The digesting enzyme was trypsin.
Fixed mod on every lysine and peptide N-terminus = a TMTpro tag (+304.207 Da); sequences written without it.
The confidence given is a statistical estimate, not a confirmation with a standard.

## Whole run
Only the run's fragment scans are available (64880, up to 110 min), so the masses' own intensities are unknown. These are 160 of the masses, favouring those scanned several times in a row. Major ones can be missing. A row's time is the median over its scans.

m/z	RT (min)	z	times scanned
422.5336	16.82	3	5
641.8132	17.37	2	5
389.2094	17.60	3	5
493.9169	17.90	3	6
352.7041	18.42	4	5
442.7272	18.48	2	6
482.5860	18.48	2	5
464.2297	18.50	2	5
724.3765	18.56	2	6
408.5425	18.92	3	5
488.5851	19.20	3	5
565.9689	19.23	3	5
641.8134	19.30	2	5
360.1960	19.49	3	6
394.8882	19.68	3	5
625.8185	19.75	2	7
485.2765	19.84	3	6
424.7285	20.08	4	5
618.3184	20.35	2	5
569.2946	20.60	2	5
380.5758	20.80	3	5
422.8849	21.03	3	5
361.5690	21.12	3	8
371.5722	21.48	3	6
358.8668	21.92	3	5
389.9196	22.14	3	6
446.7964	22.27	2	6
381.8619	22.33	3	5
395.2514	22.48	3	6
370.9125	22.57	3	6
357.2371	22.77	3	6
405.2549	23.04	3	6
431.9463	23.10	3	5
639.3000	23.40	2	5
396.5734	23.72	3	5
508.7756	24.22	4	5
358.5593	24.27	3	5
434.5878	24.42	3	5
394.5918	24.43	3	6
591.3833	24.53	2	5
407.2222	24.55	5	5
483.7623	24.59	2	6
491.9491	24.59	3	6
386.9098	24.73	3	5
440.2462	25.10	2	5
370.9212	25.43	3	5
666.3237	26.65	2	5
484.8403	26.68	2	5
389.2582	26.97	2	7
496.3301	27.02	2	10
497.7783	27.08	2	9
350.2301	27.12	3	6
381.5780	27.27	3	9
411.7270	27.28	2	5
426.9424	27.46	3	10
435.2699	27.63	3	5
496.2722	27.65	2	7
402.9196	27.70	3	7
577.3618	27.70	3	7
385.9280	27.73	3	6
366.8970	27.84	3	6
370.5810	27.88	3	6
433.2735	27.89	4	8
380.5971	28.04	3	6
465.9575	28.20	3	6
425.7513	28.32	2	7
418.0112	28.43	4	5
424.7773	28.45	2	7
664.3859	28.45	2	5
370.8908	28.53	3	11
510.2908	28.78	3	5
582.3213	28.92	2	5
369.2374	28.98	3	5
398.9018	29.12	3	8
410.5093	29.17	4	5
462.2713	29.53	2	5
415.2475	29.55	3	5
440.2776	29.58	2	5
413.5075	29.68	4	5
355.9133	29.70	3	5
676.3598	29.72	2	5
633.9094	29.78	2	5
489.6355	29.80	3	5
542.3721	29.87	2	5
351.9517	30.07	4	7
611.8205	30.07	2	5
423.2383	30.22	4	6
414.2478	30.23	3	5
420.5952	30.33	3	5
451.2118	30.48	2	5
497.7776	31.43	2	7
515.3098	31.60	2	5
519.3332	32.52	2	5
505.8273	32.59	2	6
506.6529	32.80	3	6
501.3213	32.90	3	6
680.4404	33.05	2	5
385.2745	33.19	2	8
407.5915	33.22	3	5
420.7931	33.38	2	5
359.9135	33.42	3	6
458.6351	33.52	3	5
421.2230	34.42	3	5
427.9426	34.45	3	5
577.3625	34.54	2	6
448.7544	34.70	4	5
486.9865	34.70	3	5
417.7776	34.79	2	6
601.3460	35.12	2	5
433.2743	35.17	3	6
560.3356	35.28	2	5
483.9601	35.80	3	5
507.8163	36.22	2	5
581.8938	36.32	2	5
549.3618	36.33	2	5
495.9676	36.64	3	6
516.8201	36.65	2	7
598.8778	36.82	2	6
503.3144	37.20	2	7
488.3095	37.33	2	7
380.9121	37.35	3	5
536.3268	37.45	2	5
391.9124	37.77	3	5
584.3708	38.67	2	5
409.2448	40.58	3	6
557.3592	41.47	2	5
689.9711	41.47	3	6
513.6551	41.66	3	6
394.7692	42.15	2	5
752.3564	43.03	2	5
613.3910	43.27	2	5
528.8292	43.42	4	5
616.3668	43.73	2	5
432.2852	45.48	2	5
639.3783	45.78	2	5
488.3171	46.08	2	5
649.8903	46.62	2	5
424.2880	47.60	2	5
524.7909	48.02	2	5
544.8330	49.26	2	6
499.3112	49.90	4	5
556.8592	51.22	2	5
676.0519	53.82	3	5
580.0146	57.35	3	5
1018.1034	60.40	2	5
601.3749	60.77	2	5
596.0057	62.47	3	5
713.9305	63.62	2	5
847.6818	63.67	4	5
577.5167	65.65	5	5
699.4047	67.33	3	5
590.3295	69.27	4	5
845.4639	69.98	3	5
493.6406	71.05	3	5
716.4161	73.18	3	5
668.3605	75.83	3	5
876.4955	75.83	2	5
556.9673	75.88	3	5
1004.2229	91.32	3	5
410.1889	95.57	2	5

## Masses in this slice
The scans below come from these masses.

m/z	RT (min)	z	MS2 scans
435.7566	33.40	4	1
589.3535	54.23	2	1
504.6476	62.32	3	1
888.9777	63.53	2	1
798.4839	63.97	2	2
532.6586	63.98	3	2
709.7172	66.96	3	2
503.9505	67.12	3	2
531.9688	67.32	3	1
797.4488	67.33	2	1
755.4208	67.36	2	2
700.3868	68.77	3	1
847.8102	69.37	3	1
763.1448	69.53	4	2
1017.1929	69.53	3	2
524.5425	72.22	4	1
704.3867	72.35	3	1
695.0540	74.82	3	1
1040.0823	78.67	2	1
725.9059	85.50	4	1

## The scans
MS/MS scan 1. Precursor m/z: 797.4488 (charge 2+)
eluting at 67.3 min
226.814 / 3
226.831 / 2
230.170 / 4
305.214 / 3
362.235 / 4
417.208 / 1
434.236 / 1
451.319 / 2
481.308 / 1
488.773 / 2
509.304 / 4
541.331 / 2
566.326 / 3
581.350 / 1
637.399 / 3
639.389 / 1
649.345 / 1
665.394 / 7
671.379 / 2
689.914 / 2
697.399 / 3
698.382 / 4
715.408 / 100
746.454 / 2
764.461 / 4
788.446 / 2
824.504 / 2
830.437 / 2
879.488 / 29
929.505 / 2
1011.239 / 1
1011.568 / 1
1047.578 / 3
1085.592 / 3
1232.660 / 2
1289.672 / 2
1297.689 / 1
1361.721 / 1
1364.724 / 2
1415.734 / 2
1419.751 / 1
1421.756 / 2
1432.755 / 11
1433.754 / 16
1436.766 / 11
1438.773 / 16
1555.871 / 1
Fragment annotation: {"y4": 434.236, "y7": 715.408, "y8": 830.437, "y9": 929.505, "y11": 1085.592, "y12": 1232.660, "b1": 362.235, "b2": 509.304, "b3": 566.326, "b4": 665.394, "b5": 764.461, "b6": 879.488, "b8": 1047.578, "y4-NH3": 417.208, "y7-H2O": 697.399, "y7-NH3": 698.382, "b5-H2O": 746.454, "a2": 481.308, "a4": 637.399, "prec-H2O²⁺": 788.446, "cleaved tag": 305.214}
Candidate: GFGVVDPAISTAR
Assignment confidence: 0.99

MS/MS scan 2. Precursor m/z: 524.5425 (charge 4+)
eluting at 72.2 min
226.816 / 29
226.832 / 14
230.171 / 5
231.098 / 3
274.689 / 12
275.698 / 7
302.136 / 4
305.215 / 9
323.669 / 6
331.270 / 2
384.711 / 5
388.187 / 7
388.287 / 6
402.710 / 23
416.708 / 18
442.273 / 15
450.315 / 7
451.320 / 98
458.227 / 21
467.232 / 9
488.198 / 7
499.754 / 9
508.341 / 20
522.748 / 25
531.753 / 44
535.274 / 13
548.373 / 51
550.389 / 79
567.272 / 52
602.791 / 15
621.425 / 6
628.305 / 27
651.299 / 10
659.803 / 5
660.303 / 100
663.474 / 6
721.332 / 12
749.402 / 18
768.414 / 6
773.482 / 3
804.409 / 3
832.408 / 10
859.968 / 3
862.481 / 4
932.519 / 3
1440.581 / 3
Fragment annotation: {"y1": 451.320, "y2": 550.389, "y2²⁺": 275.698, "y3": 663.474, "b1": 442.273, "b3²⁺": 323.669, "b4": 832.408, "b4²⁺": 416.708, "b5²⁺": 467.232, "b6²⁺": 531.753, "b7²⁺": 567.272, "b8²⁺": 602.791, "b9²⁺": 660.303, "b4-CH4SO": 768.414, "b5-H2O²⁺": 458.227, "b6-H2O²⁺": 522.748, "b9-H2O²⁺": 651.299, "a4": 804.409, "internal TE": 231.098, "internal TEA": 302.136, "cleaved tag": 305.215}
Candidate: HM(+15.99)GWTEAADLIVK
Assignment confidence: 0.99

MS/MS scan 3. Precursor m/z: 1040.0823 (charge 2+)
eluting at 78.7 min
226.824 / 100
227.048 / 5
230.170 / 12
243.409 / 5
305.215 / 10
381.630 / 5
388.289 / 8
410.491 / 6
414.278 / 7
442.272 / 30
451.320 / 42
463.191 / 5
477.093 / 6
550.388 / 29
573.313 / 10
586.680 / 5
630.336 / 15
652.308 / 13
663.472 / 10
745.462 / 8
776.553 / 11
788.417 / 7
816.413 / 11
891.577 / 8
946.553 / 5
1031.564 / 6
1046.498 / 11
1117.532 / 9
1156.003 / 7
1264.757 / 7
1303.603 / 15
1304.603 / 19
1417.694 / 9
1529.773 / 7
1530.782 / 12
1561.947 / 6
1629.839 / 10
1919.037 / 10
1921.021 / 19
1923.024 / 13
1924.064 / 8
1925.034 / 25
Compared with scan 2, the neutral mass is about 15.99 Da lighter. Recurring here: scan 2's b1, y1, y2 and y3. Shifted by that mass, divided by the ion's charge: that scan's b4 to 816.413, b9²⁺ to 652.308.
Fragment annotation: {"y1": 451.320, "y2": 550.388, "y3": 663.472, "y4": 776.553, "y5": 891.577, "b1": 442.272, "b2": 573.313, "b3": 630.336, "b4": 816.413, "b6": 1046.498, "b7": 1117.532, "b9": 1303.603, "b9²⁺": 652.308, "b11": 1529.773, "a1": 414.278, "a4": 788.417, "prec-NH3²⁺": 1031.564, "cleaved tag": 305.215, "b9 13C": 1304.603, "b11 13C": 1530.782}
Candidate: HMGWTEAADLIVK
Assignment confidence: 0.99

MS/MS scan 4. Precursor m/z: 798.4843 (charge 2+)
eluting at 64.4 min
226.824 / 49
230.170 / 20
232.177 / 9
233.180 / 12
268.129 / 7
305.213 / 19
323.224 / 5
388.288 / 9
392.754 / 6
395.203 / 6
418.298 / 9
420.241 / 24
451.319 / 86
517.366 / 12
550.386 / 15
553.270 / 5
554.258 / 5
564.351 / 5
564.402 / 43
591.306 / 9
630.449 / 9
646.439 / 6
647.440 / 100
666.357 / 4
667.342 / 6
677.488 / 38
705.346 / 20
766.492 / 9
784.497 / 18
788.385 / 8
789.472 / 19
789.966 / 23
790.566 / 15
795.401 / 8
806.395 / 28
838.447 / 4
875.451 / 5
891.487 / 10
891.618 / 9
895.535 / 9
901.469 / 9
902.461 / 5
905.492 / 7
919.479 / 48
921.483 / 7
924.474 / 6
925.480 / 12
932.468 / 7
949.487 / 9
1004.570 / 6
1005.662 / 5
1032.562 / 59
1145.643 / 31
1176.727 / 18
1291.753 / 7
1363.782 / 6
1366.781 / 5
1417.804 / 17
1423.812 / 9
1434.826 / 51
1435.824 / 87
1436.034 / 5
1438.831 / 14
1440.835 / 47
Fragment annotation: {"y1": 451.319, "y2": 564.402, "y3": 677.488, "y4": 790.566, "y5": 891.618, "y6": 1005.662, "y8": 1176.727, "b1": 420.241, "b3": 591.306, "b4": 705.346, "b5": 806.395, "b6": 919.479, "b7": 1032.562, "b8": 1145.643, "b5-H2O": 788.385, "b6-H2O": 901.469, "a6": 891.487, "a7": 1004.570, "prec-H2O²⁺": 789.472, "prec-NH3²⁺": 789.966, "cleaved tag": 305.213}
Candidate: DGNNTLLLK
Assignment confidence: 0.99

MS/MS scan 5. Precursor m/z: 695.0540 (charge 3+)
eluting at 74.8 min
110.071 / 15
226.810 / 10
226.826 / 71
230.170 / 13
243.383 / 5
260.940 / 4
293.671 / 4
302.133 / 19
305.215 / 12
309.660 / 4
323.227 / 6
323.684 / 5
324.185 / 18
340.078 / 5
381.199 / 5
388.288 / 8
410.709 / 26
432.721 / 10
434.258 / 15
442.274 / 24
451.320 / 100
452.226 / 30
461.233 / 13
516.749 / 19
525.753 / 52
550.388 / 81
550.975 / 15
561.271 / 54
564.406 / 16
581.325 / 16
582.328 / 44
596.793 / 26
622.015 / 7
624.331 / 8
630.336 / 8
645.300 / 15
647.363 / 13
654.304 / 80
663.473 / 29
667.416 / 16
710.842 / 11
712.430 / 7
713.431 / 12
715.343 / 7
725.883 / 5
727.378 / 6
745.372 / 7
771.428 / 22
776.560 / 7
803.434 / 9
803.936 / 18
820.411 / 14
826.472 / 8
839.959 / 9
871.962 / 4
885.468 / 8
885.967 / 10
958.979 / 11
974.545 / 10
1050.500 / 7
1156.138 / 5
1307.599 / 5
Against scan 3, this peptide measures about 3.99 Da heavier. Shared peaks include scan 3's b1, b3, y1, y2, y3 and y4. Shifted by that mass, divided by the ion's charge: scan 3's b4 to 820.411, b6 to 1050.500, b9 to 1307.599, b9²⁺ to 654.304.
Fragment annotation: {"y1": 451.320, "y2": 550.388, "y3": 663.473, "y4": 776.560, "b1": 442.274, "b3": 630.336, "b4": 820.411, "b4²⁺": 410.709, "b5²⁺": 461.233, "b6": 1050.500, "b6²⁺": 525.753, "b7²⁺": 561.271, "b8²⁺": 596.793, "b9": 1307.599, "b9²⁺": 654.304, "b10²⁺": 710.842, "b5-H2O²⁺": 452.226, "b6-H2O²⁺": 516.749, "b9-H2O²⁺": 645.300, "internal TEA": 302.133, "immonium H": 110.071, "cleaved tag": 305.215}
Candidate: HMGW(+3.99)TEAADLIVK
Assignment confidence: 0.90

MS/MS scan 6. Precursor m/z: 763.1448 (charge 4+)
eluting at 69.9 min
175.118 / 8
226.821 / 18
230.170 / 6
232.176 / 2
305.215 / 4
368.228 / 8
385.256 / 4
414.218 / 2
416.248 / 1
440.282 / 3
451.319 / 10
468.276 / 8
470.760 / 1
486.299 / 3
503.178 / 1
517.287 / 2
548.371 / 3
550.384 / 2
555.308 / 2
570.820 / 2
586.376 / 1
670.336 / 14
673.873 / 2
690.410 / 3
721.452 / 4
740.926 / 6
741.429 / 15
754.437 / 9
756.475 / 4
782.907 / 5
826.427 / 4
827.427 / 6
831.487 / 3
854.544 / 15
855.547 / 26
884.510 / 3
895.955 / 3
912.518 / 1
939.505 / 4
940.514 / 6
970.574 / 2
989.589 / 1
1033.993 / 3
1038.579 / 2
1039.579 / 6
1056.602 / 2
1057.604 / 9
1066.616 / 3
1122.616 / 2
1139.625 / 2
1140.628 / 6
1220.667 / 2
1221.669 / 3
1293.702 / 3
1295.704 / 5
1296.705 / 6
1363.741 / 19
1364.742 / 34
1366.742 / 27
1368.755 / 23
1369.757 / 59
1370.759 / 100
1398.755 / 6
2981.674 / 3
Fragment annotation: {"y1": 451.319, "y2": 550.384, "y4": 721.452, "y5": 884.510, "b4": 690.410, "b7": 989.589, "b10²⁺": 673.873, "b12²⁺": 782.907, "b14²⁺": 895.955, "b16²⁺": 1033.993, "a3": 548.371, "cleaved tag": 305.215}
Candidate: GLTNVTVGYHMSPEM(+15.99)EVYGNVK
Assignment confidence: 0.90
Probable co-eluting peptide: YSDVGLVTPLR, charge 2, m/z 762.44; its peaks: y1 175.118, y3 385.256, y4 486.299, b2 555.308, b3 670.336, b5 826.427, y8 854.544, b6 939.505, b7 1038.579, y10 1056.602, b8 1139.625

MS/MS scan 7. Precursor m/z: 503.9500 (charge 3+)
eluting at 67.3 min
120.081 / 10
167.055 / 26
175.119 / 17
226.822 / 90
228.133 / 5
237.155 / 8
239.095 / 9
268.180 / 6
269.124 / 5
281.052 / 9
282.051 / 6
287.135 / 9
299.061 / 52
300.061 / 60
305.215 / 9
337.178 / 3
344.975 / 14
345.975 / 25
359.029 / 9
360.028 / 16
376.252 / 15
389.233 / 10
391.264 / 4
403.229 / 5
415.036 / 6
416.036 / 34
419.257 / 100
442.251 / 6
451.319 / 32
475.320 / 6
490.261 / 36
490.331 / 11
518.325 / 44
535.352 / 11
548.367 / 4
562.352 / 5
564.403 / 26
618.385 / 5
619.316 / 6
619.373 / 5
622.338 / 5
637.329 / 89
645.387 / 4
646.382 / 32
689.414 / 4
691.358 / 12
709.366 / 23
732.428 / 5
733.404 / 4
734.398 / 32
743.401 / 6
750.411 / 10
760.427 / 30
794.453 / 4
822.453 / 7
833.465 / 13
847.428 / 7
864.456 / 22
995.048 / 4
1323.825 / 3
Fragment annotation: {"y1": 175.119, "y3": 403.229, "y4": 490.261, "y5": 637.329, "y6": 750.411, "y7": 864.456, "b1": 419.257, "b2": 518.325, "b3": 646.382, "b4": 760.427, "y2-NH3": 287.135, "y5-H2O": 619.316, "y7-NH3": 847.428, "b4-NH3": 743.401, "a1": 391.264, "a2": 490.331, "a3": 618.385, "a4": 732.428, "internal VQ": 228.133, "immonium F": 120.081, "cleaved tag": 305.215}
Candidate: NVQNIFSVER
Assignment confidence: 0.99

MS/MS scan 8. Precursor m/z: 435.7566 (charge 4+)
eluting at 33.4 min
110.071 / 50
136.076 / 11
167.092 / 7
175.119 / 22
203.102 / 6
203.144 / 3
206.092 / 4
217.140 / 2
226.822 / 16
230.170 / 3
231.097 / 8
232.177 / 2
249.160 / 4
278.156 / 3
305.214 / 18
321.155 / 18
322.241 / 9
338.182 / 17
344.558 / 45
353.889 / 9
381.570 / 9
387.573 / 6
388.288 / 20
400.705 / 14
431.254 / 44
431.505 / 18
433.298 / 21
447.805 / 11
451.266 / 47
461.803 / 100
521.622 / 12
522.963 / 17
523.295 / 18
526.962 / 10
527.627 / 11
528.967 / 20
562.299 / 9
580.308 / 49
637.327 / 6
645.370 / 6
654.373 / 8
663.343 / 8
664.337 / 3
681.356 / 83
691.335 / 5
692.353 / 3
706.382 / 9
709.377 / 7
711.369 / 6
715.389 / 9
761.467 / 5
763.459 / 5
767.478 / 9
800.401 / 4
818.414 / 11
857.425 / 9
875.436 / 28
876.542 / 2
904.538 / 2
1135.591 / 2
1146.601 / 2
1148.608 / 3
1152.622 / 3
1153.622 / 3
Fragment annotation: {"y1": 175.119, "y2": 338.182, "y3": 451.266, "y4": 580.308, "y5": 681.356, "y6": 818.414, "y7": 875.436, "y8²⁺": 654.373, "b3²⁺": 461.803, "b4³⁺": 353.889, "b5³⁺": 387.573, "b6²⁺": 645.370, "y2-NH3": 321.155, "y4-H2O": 562.299, "y5-H2O": 663.343, "y6-H2O": 800.401, "y6-H2O²⁺": 400.705, "y7-H2O": 857.425, "prec-H2O⁴⁺": 431.254, "internal TE-CO": 203.102, "internal TE": 231.097, "immonium H": 110.071, "immonium Y": 136.076, "cleaved tag": 305.214, "prec-H2O⁴⁺ 13C": 431.505}
Candidate: QKGHTELYR
Assignment confidence: 0.99

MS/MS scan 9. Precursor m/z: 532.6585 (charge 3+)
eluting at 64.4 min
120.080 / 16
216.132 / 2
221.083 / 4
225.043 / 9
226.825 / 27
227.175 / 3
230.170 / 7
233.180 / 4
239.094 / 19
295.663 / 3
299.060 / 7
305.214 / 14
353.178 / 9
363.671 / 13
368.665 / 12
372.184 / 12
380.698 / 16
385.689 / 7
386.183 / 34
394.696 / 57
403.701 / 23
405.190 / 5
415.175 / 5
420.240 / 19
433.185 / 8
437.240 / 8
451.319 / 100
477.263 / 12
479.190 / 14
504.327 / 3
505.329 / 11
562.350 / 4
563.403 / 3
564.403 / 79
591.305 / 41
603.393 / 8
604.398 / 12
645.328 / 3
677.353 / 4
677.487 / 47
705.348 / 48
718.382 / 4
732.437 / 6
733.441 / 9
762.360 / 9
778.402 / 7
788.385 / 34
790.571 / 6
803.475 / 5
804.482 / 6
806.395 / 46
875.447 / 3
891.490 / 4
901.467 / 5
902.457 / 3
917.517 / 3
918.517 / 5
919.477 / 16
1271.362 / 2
Same neutral mass as scan 4, at another charge and at about the same time. Shared peaks include scan 4's b3, b4, b5, b6, y1, y2, y3 and y4.
Fragment annotation: {"y1": 451.319, "y2": 564.403, "y3": 677.487, "y4": 790.571, "b1": 420.240, "b2": 477.263, "b3": 591.305, "b4": 705.348, "b5": 806.395, "b6": 919.477, "b5-H2O": 788.385, "b6-H2O": 901.467, "b6-NH3": 902.457, "a4": 677.353, "a5": 778.402, "internal LL": 227.175, "cleaved tag": 305.214}
Candidate: DGNNTLLLK
Assignment confidence: 0.99

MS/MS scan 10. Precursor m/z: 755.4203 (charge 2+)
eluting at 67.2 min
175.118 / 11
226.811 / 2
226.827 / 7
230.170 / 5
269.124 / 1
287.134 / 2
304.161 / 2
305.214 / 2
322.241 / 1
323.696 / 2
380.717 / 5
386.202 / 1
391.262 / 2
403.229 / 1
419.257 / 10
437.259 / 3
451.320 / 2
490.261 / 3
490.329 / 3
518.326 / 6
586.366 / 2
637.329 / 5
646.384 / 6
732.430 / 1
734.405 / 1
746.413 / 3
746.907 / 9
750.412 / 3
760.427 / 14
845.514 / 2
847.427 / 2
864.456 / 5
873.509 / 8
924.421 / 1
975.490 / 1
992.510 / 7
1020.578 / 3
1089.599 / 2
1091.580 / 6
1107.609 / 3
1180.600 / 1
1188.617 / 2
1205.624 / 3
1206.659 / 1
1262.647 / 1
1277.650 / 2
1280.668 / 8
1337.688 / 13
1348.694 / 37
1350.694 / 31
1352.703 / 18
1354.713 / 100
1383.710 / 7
The same neutral mass as scan 7, in a different charge state and at about the same time. Recurring here: scan 7's b3, b4, y1, y3, y4, y5, y6 and y7.
Fragment annotation: {"y1": 175.118, "y2": 304.161, "y3": 403.229, "y4": 490.261, "y5": 637.329, "y6": 750.412, "y7": 864.456, "y8": 992.510, "y9": 1091.580, "b1": 419.257, "b2": 518.326, "b3": 646.384, "b4": 760.427, "b5": 873.509, "b6": 1020.578, "b7": 1107.609, "y2-NH3": 287.134, "y3-NH3": 386.202, "y7-NH3": 847.427, "y8-NH3": 975.490, "b7-H2O": 1089.599, "a1": 391.262, "a2": 490.329, "a4": 732.430, "a5": 845.514, "prec-H2O²⁺": 746.413, "prec-NH3²⁺": 746.907, "cleaved tag": 305.214}
Candidate: NVQNIFSVER
Assignment confidence: 0.99

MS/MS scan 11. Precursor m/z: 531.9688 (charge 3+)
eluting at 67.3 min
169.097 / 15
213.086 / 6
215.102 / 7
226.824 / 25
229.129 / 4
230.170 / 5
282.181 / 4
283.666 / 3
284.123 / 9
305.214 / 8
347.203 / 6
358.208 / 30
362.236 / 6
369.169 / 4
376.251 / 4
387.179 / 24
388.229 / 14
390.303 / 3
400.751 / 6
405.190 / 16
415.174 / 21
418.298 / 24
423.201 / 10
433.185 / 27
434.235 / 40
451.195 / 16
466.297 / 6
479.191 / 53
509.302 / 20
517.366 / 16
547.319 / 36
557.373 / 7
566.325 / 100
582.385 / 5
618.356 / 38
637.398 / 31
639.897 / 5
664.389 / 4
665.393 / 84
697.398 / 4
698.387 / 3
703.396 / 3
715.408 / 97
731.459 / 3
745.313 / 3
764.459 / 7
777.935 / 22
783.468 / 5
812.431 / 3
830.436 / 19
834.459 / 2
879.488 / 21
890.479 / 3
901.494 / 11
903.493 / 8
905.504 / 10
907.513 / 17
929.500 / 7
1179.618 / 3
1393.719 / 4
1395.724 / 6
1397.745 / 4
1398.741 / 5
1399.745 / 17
The same neutral mass as scan 1, at another charge and at about the same time. The peaks in common include scan 1's b3, b4, b5, b6, y4, y7, y8 and y9.
Fragment annotation: {"y3": 347.203, "y4": 434.235, "y5": 547.319, "y6": 618.356, "y7": 715.408, "y7²⁺": 358.208, "y8": 830.436, "y9": 929.500, "b1": 362.236, "b2": 509.302, "b3": 566.325, "b4": 665.393, "b5": 764.459, "b6": 879.488, "y2-NH3": 229.129, "y7-H2O": 697.398, "y7-NH3": 698.387, "y8-H2O": 812.431, "a4": 637.398, "internal PA": 169.097, "internal DP": 213.086, "internal VD": 215.102, "internal PAI": 282.181, "internal DPA": 284.123, "cleaved tag": 305.214}
Candidate: GFGVVDPAISTAR
Assignment confidence: 0.99

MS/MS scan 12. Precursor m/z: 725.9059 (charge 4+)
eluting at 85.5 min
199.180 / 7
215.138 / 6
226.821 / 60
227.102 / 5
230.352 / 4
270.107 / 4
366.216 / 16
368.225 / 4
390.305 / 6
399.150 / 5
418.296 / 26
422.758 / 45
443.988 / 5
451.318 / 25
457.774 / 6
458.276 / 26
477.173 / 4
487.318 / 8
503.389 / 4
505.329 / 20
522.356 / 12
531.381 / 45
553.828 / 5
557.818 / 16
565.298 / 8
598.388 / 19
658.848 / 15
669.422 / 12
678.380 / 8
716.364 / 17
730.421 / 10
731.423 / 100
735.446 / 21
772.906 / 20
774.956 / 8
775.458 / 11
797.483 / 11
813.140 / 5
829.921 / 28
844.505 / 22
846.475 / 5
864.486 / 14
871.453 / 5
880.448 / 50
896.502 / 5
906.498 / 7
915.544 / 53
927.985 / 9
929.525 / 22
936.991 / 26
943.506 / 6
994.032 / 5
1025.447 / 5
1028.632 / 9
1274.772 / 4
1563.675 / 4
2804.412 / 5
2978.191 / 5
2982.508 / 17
Fragment annotation: {"y1": 451.318, "y2": 598.388, "y3": 735.446, "y3²⁺": 368.225, "y4": 864.486, "y6²⁺": 557.818, "y8²⁺": 658.848, "y9²⁺": 716.364, "y10²⁺": 772.906, "y11²⁺": 829.921, "y12²⁺": 880.448, "y13²⁺": 936.991, "b1": 418.296, "b2": 505.329, "b4": 731.423, "b5": 844.505, "b6": 915.544, "b7": 1028.632, "y4-H2O": 846.475, "y12-H2O²⁺": 871.453, "y13-H2O²⁺": 927.985, "b2-H2O": 487.318, "a1": 390.305, "internal IT": 215.138, "internal PE": 227.102}
Candidate: LSPEIAIITNIDSDHLEHFK
Assignment confidence: 0.99

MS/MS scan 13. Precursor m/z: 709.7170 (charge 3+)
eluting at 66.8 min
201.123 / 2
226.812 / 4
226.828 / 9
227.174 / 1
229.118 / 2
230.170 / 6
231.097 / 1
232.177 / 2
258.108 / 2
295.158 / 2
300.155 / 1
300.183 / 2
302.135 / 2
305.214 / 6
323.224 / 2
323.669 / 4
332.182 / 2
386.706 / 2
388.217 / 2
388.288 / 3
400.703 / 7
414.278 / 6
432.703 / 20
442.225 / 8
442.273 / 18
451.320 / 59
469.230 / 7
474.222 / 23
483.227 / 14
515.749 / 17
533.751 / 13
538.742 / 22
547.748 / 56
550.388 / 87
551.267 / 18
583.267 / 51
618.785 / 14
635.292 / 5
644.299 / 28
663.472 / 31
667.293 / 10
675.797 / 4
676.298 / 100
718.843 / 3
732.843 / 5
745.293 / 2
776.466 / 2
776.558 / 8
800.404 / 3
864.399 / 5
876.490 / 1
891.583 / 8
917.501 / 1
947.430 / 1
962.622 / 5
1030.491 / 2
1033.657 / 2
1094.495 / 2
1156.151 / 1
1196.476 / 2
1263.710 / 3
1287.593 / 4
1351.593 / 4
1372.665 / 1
Against scan 2, this peptide measures about 31.99 Da heavier. The peaks in common include scan 2's b1, b3²⁺, y1, y2 and y3. Moved by the same mass, divided by the ion's charge: scan 2's b4 to 864.399, b4²⁺ to 432.703, b5²⁺ to 483.227, b6²⁺ to 547.748, b7²⁺ to 583.267.
Fragment annotation: {"y1": 451.320, "y2": 550.388, "y3": 663.472, "y4": 776.558, "y5": 891.583, "y6": 962.622, "y7": 1033.657, "b1": 442.273, "b2²⁺": 295.158, "b3²⁺": 323.669, "b4": 864.399, "b4²⁺": 432.703, "b5²⁺": 483.227, "b6": 1094.495, "b6²⁺": 547.748, "b7²⁺": 583.267, "b8²⁺": 618.785, "b9": 1351.593, "b9²⁺": 676.298, "b10²⁺": 732.843, "b4-CH4SO": 800.404, "b5-H2O": 947.430, "b5-H2O²⁺": 474.222, "b6-CH4SO": 1030.491, "b6-H2O²⁺": 538.742, "b9-CH4SO": 1287.593, "b9-H2O²⁺": 667.293, "a1": 414.278, "internal DL-CO": 201.123, "internal LI": 227.174, "internal DL": 229.118, "internal TE": 231.097, "internal AAD": 258.108, "internal ADL": 300.155, "internal TEA": 302.135, "cleaved tag": 305.214}
Candidate: HM(+15.99)GW(+31.99)TEAADLIVK
Assignment confidence: 0.90

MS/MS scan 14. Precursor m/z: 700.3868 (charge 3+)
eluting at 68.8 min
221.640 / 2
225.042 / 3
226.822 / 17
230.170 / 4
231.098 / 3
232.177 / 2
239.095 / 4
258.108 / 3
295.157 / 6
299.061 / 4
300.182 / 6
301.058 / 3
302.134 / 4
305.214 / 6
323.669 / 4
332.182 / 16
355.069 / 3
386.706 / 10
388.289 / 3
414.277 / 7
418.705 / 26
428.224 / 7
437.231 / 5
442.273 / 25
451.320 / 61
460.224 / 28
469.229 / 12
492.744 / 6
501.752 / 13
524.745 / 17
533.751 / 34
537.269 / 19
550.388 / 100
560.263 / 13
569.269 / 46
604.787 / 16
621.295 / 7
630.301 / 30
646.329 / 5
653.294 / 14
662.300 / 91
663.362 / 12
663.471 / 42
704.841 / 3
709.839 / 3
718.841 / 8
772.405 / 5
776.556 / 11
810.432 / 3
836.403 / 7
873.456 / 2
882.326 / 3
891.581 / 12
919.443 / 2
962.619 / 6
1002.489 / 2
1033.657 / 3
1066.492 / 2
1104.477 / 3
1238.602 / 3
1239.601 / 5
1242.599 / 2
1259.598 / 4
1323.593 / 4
Compared with scan 2, this peptide measures about 4.00 Da heavier. Recurring here: that scan's b1, b3²⁺, y1, y2 and y3. Moved by the same mass, divided by the ion's charge: scan 2's b4 to 836.403, b4²⁺ to 418.705, b5²⁺ to 469.229, b6²⁺ to 533.751, b7²⁺ to 569.269.
Fragment annotation: {"y1": 451.320, "y2": 550.388, "y3": 663.471, "y4": 776.556, "y5": 891.581, "y6": 962.619, "y7": 1033.657, "b1": 442.273, "b1²⁺": 221.640, "b2²⁺": 295.157, "b3": 646.329, "b3²⁺": 323.669, "b4": 836.403, "b4²⁺": 418.705, "b5²⁺": 469.229, "b6": 1066.492, "b6²⁺": 533.751, "b7²⁺": 569.269, "b8²⁺": 604.787, "b9": 1323.593, "b9²⁺": 662.300, "b10²⁺": 718.841, "b4-CH4SO": 772.405, "b5-CH4SO": 873.456, "b5-H2O": 919.443, "b5-H2O²⁺": 460.224, "b6-CH4SO": 1002.489, "b6-H2O²⁺": 524.745, "b7-H2O²⁺": 560.263, "b9-CH4SO": 1259.598, "b9-H2O²⁺": 653.294, "b10-H2O²⁺": 709.839, "a1": 414.277, "internal TE": 231.098, "internal AAD": 258.108, "internal TEA": 302.134, "cleaved tag": 305.214}
Candidate: HM(+15.99)GW(+3.99)TEAADLIVK
Assignment confidence: 0.90

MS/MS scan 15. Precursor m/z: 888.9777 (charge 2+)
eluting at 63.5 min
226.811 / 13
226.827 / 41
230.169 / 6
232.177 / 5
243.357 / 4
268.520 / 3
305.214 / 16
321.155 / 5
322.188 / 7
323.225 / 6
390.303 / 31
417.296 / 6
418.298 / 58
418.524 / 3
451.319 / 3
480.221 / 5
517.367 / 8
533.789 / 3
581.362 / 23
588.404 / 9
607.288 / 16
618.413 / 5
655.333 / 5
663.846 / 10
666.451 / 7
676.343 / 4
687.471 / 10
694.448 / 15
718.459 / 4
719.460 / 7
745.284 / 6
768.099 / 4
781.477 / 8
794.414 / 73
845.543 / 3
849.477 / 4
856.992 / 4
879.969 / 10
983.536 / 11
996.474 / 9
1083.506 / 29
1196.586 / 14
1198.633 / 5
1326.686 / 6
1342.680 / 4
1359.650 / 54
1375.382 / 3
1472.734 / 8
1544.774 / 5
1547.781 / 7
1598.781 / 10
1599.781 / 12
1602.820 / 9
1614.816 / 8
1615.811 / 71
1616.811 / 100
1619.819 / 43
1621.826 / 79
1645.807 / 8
Fragment annotation: {"y6": 794.414, "y8": 996.474, "y9": 1083.506, "y10": 1196.586, "y11": 1359.650, "b1": 418.298, "b2": 581.362, "b3": 694.448, "b4": 781.477, "b6": 983.536, "b8": 1198.633, "b9": 1326.686, "b11": 1602.820, "y2-NH3": 321.155, "y5-NH3": 676.343, "a1": 390.303, "a3": 666.451, "prec-H2O²⁺": 879.969, "cleaved tag": 305.214}
Candidate: IYISSDTNQIYR
Assignment confidence: 0.99

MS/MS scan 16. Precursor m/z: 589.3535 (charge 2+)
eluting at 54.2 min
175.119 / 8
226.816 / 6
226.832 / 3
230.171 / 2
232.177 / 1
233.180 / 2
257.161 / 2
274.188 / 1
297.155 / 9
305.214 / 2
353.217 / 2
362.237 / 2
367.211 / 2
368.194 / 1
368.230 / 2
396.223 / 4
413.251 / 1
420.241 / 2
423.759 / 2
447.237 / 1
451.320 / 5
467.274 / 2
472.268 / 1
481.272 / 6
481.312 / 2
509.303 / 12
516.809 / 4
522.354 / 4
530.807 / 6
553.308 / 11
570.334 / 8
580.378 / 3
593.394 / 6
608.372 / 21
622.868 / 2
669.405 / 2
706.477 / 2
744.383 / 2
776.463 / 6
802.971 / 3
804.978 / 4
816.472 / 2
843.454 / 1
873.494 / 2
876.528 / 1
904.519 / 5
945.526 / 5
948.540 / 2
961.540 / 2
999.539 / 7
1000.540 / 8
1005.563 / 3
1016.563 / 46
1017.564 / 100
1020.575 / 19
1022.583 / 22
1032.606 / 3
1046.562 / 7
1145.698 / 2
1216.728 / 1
Fragment annotation: {"y1": 175.119, "y2": 274.188, "y5": 570.334, "y6": 669.405, "y7": 816.472, "b1": 362.237, "b2": 509.303, "b3": 608.372, "b5": 776.463, "b6": 904.519, "y2-NH3": 257.161, "y5-NH3": 553.308, "a2": 481.312, "a3": 580.378, "a6": 876.528, "internal PAQ": 297.155, "internal VPAQ": 396.223, "cleaved tag": 305.214}
Candidate: GFVPAQVR
Assignment confidence: 0.99

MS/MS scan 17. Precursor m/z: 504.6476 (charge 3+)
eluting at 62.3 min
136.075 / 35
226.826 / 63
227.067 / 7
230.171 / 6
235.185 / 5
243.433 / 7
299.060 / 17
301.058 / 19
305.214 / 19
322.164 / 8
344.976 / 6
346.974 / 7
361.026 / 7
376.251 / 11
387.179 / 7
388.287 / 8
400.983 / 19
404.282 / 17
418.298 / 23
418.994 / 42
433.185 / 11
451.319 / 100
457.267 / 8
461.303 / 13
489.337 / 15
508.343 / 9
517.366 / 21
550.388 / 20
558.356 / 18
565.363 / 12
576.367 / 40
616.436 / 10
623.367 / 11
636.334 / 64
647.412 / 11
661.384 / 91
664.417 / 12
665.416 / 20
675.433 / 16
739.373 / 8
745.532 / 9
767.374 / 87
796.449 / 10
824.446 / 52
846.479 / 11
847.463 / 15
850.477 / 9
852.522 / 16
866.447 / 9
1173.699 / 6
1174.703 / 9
Fragment annotation: {"y1": 451.319, "y2": 550.388, "y3": 665.416, "b1": 376.251, "b2": 489.337, "b3": 576.367, "b4": 675.433, "b3-H2O": 558.356, "cleaved tag": 305.214}
Candidate: ALSVATDVK
Assignment confidence: 0.95

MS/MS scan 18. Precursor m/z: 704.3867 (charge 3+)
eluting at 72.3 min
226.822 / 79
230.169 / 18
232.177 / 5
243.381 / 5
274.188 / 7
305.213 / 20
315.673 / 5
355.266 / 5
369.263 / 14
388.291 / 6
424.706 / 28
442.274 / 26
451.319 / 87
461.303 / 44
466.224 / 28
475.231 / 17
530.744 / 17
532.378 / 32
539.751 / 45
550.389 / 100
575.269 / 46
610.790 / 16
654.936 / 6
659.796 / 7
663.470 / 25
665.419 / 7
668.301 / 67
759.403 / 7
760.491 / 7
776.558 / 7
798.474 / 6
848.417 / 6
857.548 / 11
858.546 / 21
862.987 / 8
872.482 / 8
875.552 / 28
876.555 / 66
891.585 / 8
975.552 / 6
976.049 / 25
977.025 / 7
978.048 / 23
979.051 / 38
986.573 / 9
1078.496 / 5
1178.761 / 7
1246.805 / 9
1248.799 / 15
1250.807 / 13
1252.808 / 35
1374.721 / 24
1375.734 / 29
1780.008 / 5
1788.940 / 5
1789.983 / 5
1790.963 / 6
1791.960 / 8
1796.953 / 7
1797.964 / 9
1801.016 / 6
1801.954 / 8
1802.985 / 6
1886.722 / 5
Against scan 13, this peptide measures about 15.99 Da lighter. Recurring here: scan 13's b1, y1, y2, y3, y4 and y5. Moved by the same mass, divided by the ion's charge: scan 13's b3²⁺ to 315.673, b4²⁺ to 424.706, b5²⁺ to 475.231, b6 to 1078.496, b6²⁺ to 539.751.
Fragment annotation: {"y1": 451.319, "y2": 550.389, "y3": 663.470, "y4": 776.558, "y5": 891.585, "b1": 442.274, "b3²⁺": 315.673, "b4²⁺": 424.706, "b5²⁺": 475.231, "b6": 1078.496, "b6²⁺": 539.751, "b7²⁺": 575.269, "b8²⁺": 610.790, "b9²⁺": 668.301, "y2-H2O": 532.378, "b5-H2O²⁺": 466.224, "b6-H2O²⁺": 530.744, "cleaved tag": 305.213}
Candidate: HMGW(+31.99)TEAADLIVK
Assignment confidence: 0.85
Lower-ranked matches: none of these (0.15)

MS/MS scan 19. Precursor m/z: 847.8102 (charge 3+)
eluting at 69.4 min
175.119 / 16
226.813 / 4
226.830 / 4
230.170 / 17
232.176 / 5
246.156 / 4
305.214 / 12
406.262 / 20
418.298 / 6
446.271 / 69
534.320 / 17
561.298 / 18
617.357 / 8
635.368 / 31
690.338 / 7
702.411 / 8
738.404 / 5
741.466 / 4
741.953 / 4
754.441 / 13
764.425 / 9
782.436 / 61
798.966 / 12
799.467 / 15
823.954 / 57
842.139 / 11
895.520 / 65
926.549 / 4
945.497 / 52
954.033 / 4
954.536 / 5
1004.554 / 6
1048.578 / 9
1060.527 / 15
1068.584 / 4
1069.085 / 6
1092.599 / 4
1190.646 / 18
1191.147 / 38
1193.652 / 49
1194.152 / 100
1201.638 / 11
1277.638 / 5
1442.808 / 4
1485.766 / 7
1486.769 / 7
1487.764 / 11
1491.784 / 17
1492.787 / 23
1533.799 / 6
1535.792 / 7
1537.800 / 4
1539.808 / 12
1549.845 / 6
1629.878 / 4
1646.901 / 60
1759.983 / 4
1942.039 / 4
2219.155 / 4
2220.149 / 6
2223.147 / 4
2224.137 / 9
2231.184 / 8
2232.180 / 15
Fragment annotation: {"y1": 175.119, "y2": 246.156, "y4": 446.271, "y5": 561.298, "y6": 690.338, "y9": 945.497, "y10": 1060.527, "y12": 1549.845, "y13": 1646.901, "y13²⁺": 823.954, "y14": 1759.983, "y15²⁺": 954.033, "y16²⁺": 1004.554, "y17²⁺": 1068.584, "b1": 406.262, "b2": 534.320, "b3": 635.368, "b4": 782.436, "b5": 895.520, "b9²⁺": 798.966, "b12²⁺": 926.549, "b14²⁺": 1048.578, "y11-NH3²⁺": 738.404, "y13-NH3": 1629.878, "b3-H2O": 617.357, "b4-H2O": 764.425, "a4": 754.441, "prec-NH3³⁺": 842.139, "internal PGKD": 702.411, "cleaved tag": 305.214, "b9²⁺ 13C": 799.467, "y15²⁺ 13C": 954.536, "y17²⁺ 13C": 1069.085}
Candidate: TQTFIPGKDAALEDSIAR
Assignment confidence: 0.99

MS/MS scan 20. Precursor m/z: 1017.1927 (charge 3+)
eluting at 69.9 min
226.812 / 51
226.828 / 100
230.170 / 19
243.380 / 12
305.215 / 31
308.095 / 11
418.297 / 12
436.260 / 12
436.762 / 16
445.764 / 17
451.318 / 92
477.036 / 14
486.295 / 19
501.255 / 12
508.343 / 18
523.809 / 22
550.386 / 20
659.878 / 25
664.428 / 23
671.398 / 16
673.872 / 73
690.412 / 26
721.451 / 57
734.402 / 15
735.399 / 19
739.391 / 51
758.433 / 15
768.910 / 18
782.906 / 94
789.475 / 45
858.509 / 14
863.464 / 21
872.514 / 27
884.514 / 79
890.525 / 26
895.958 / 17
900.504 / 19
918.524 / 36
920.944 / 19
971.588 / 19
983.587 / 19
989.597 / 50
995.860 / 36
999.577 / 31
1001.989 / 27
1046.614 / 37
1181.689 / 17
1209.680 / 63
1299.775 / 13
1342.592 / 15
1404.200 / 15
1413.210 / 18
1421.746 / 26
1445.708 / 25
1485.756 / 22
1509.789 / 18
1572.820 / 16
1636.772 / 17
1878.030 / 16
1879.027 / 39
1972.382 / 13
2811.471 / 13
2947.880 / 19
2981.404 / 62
The same neutral mass as scan 6, in a different charge state and at about the same time. Shared peaks include that scan's b7, b10²⁺, b12²⁺, b14²⁺, y1, y2, y4 and y5.
Fragment annotation: {"y1": 451.318, "y2": 550.386, "y3": 664.428, "y4": 721.451, "y5": 884.514, "y6": 983.587, "y10": 1485.756, "y13²⁺": 920.944, "b4": 690.412, "b5": 789.475, "b6": 890.525, "b7": 989.597, "b8": 1046.614, "b9": 1209.680, "b10²⁺": 673.872, "b11²⁺": 739.391, "b12²⁺": 782.906, "b14²⁺": 895.958, "b6-H2O": 872.514, "b7-H2O": 971.588, "a9": 1181.689, "prec-CH4SO³⁺": 995.860, "cleaved tag": 305.215}
Candidate: GLTNVTVGYHMSPEM(+15.99)EVYGNVK
Assignment confidence: 0.98

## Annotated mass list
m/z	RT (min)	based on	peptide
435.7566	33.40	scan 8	QKGHTELYR
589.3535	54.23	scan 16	GFVPAQVR
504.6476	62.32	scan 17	ALSVATDVK
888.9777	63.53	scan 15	IYISSDTNQIYR
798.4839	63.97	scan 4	DGNNTLLLK
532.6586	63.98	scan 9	DGNNTLLLK
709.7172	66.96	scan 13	HM(+15.99)GW(+31.99)TEAADLIVK
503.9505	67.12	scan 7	NVQNIFSVER
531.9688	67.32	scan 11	GFGVVDPAISTAR
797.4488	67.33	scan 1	GFGVVDPAISTAR
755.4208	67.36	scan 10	NVQNIFSVER
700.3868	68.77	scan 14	HM(+15.99)GW(+3.99)TEAADLIVK
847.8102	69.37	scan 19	TQTFIPGKDAALEDSIAR
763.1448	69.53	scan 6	GLTNVTVGYHMSPEM(+15.99)EVYGNVK
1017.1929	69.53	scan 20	GLTNVTVGYHMSPEM(+15.99)EVYGNVK
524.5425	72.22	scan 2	HM(+15.99)GWTEAADLIVK
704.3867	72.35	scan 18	HMGW(+31.99)TEAADLIVK
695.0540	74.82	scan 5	HMGW(+3.99)TEAADLIVK
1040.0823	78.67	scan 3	HMGWTEAADLIVK
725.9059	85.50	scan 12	LSPEIAIITNIDSDHLEHFK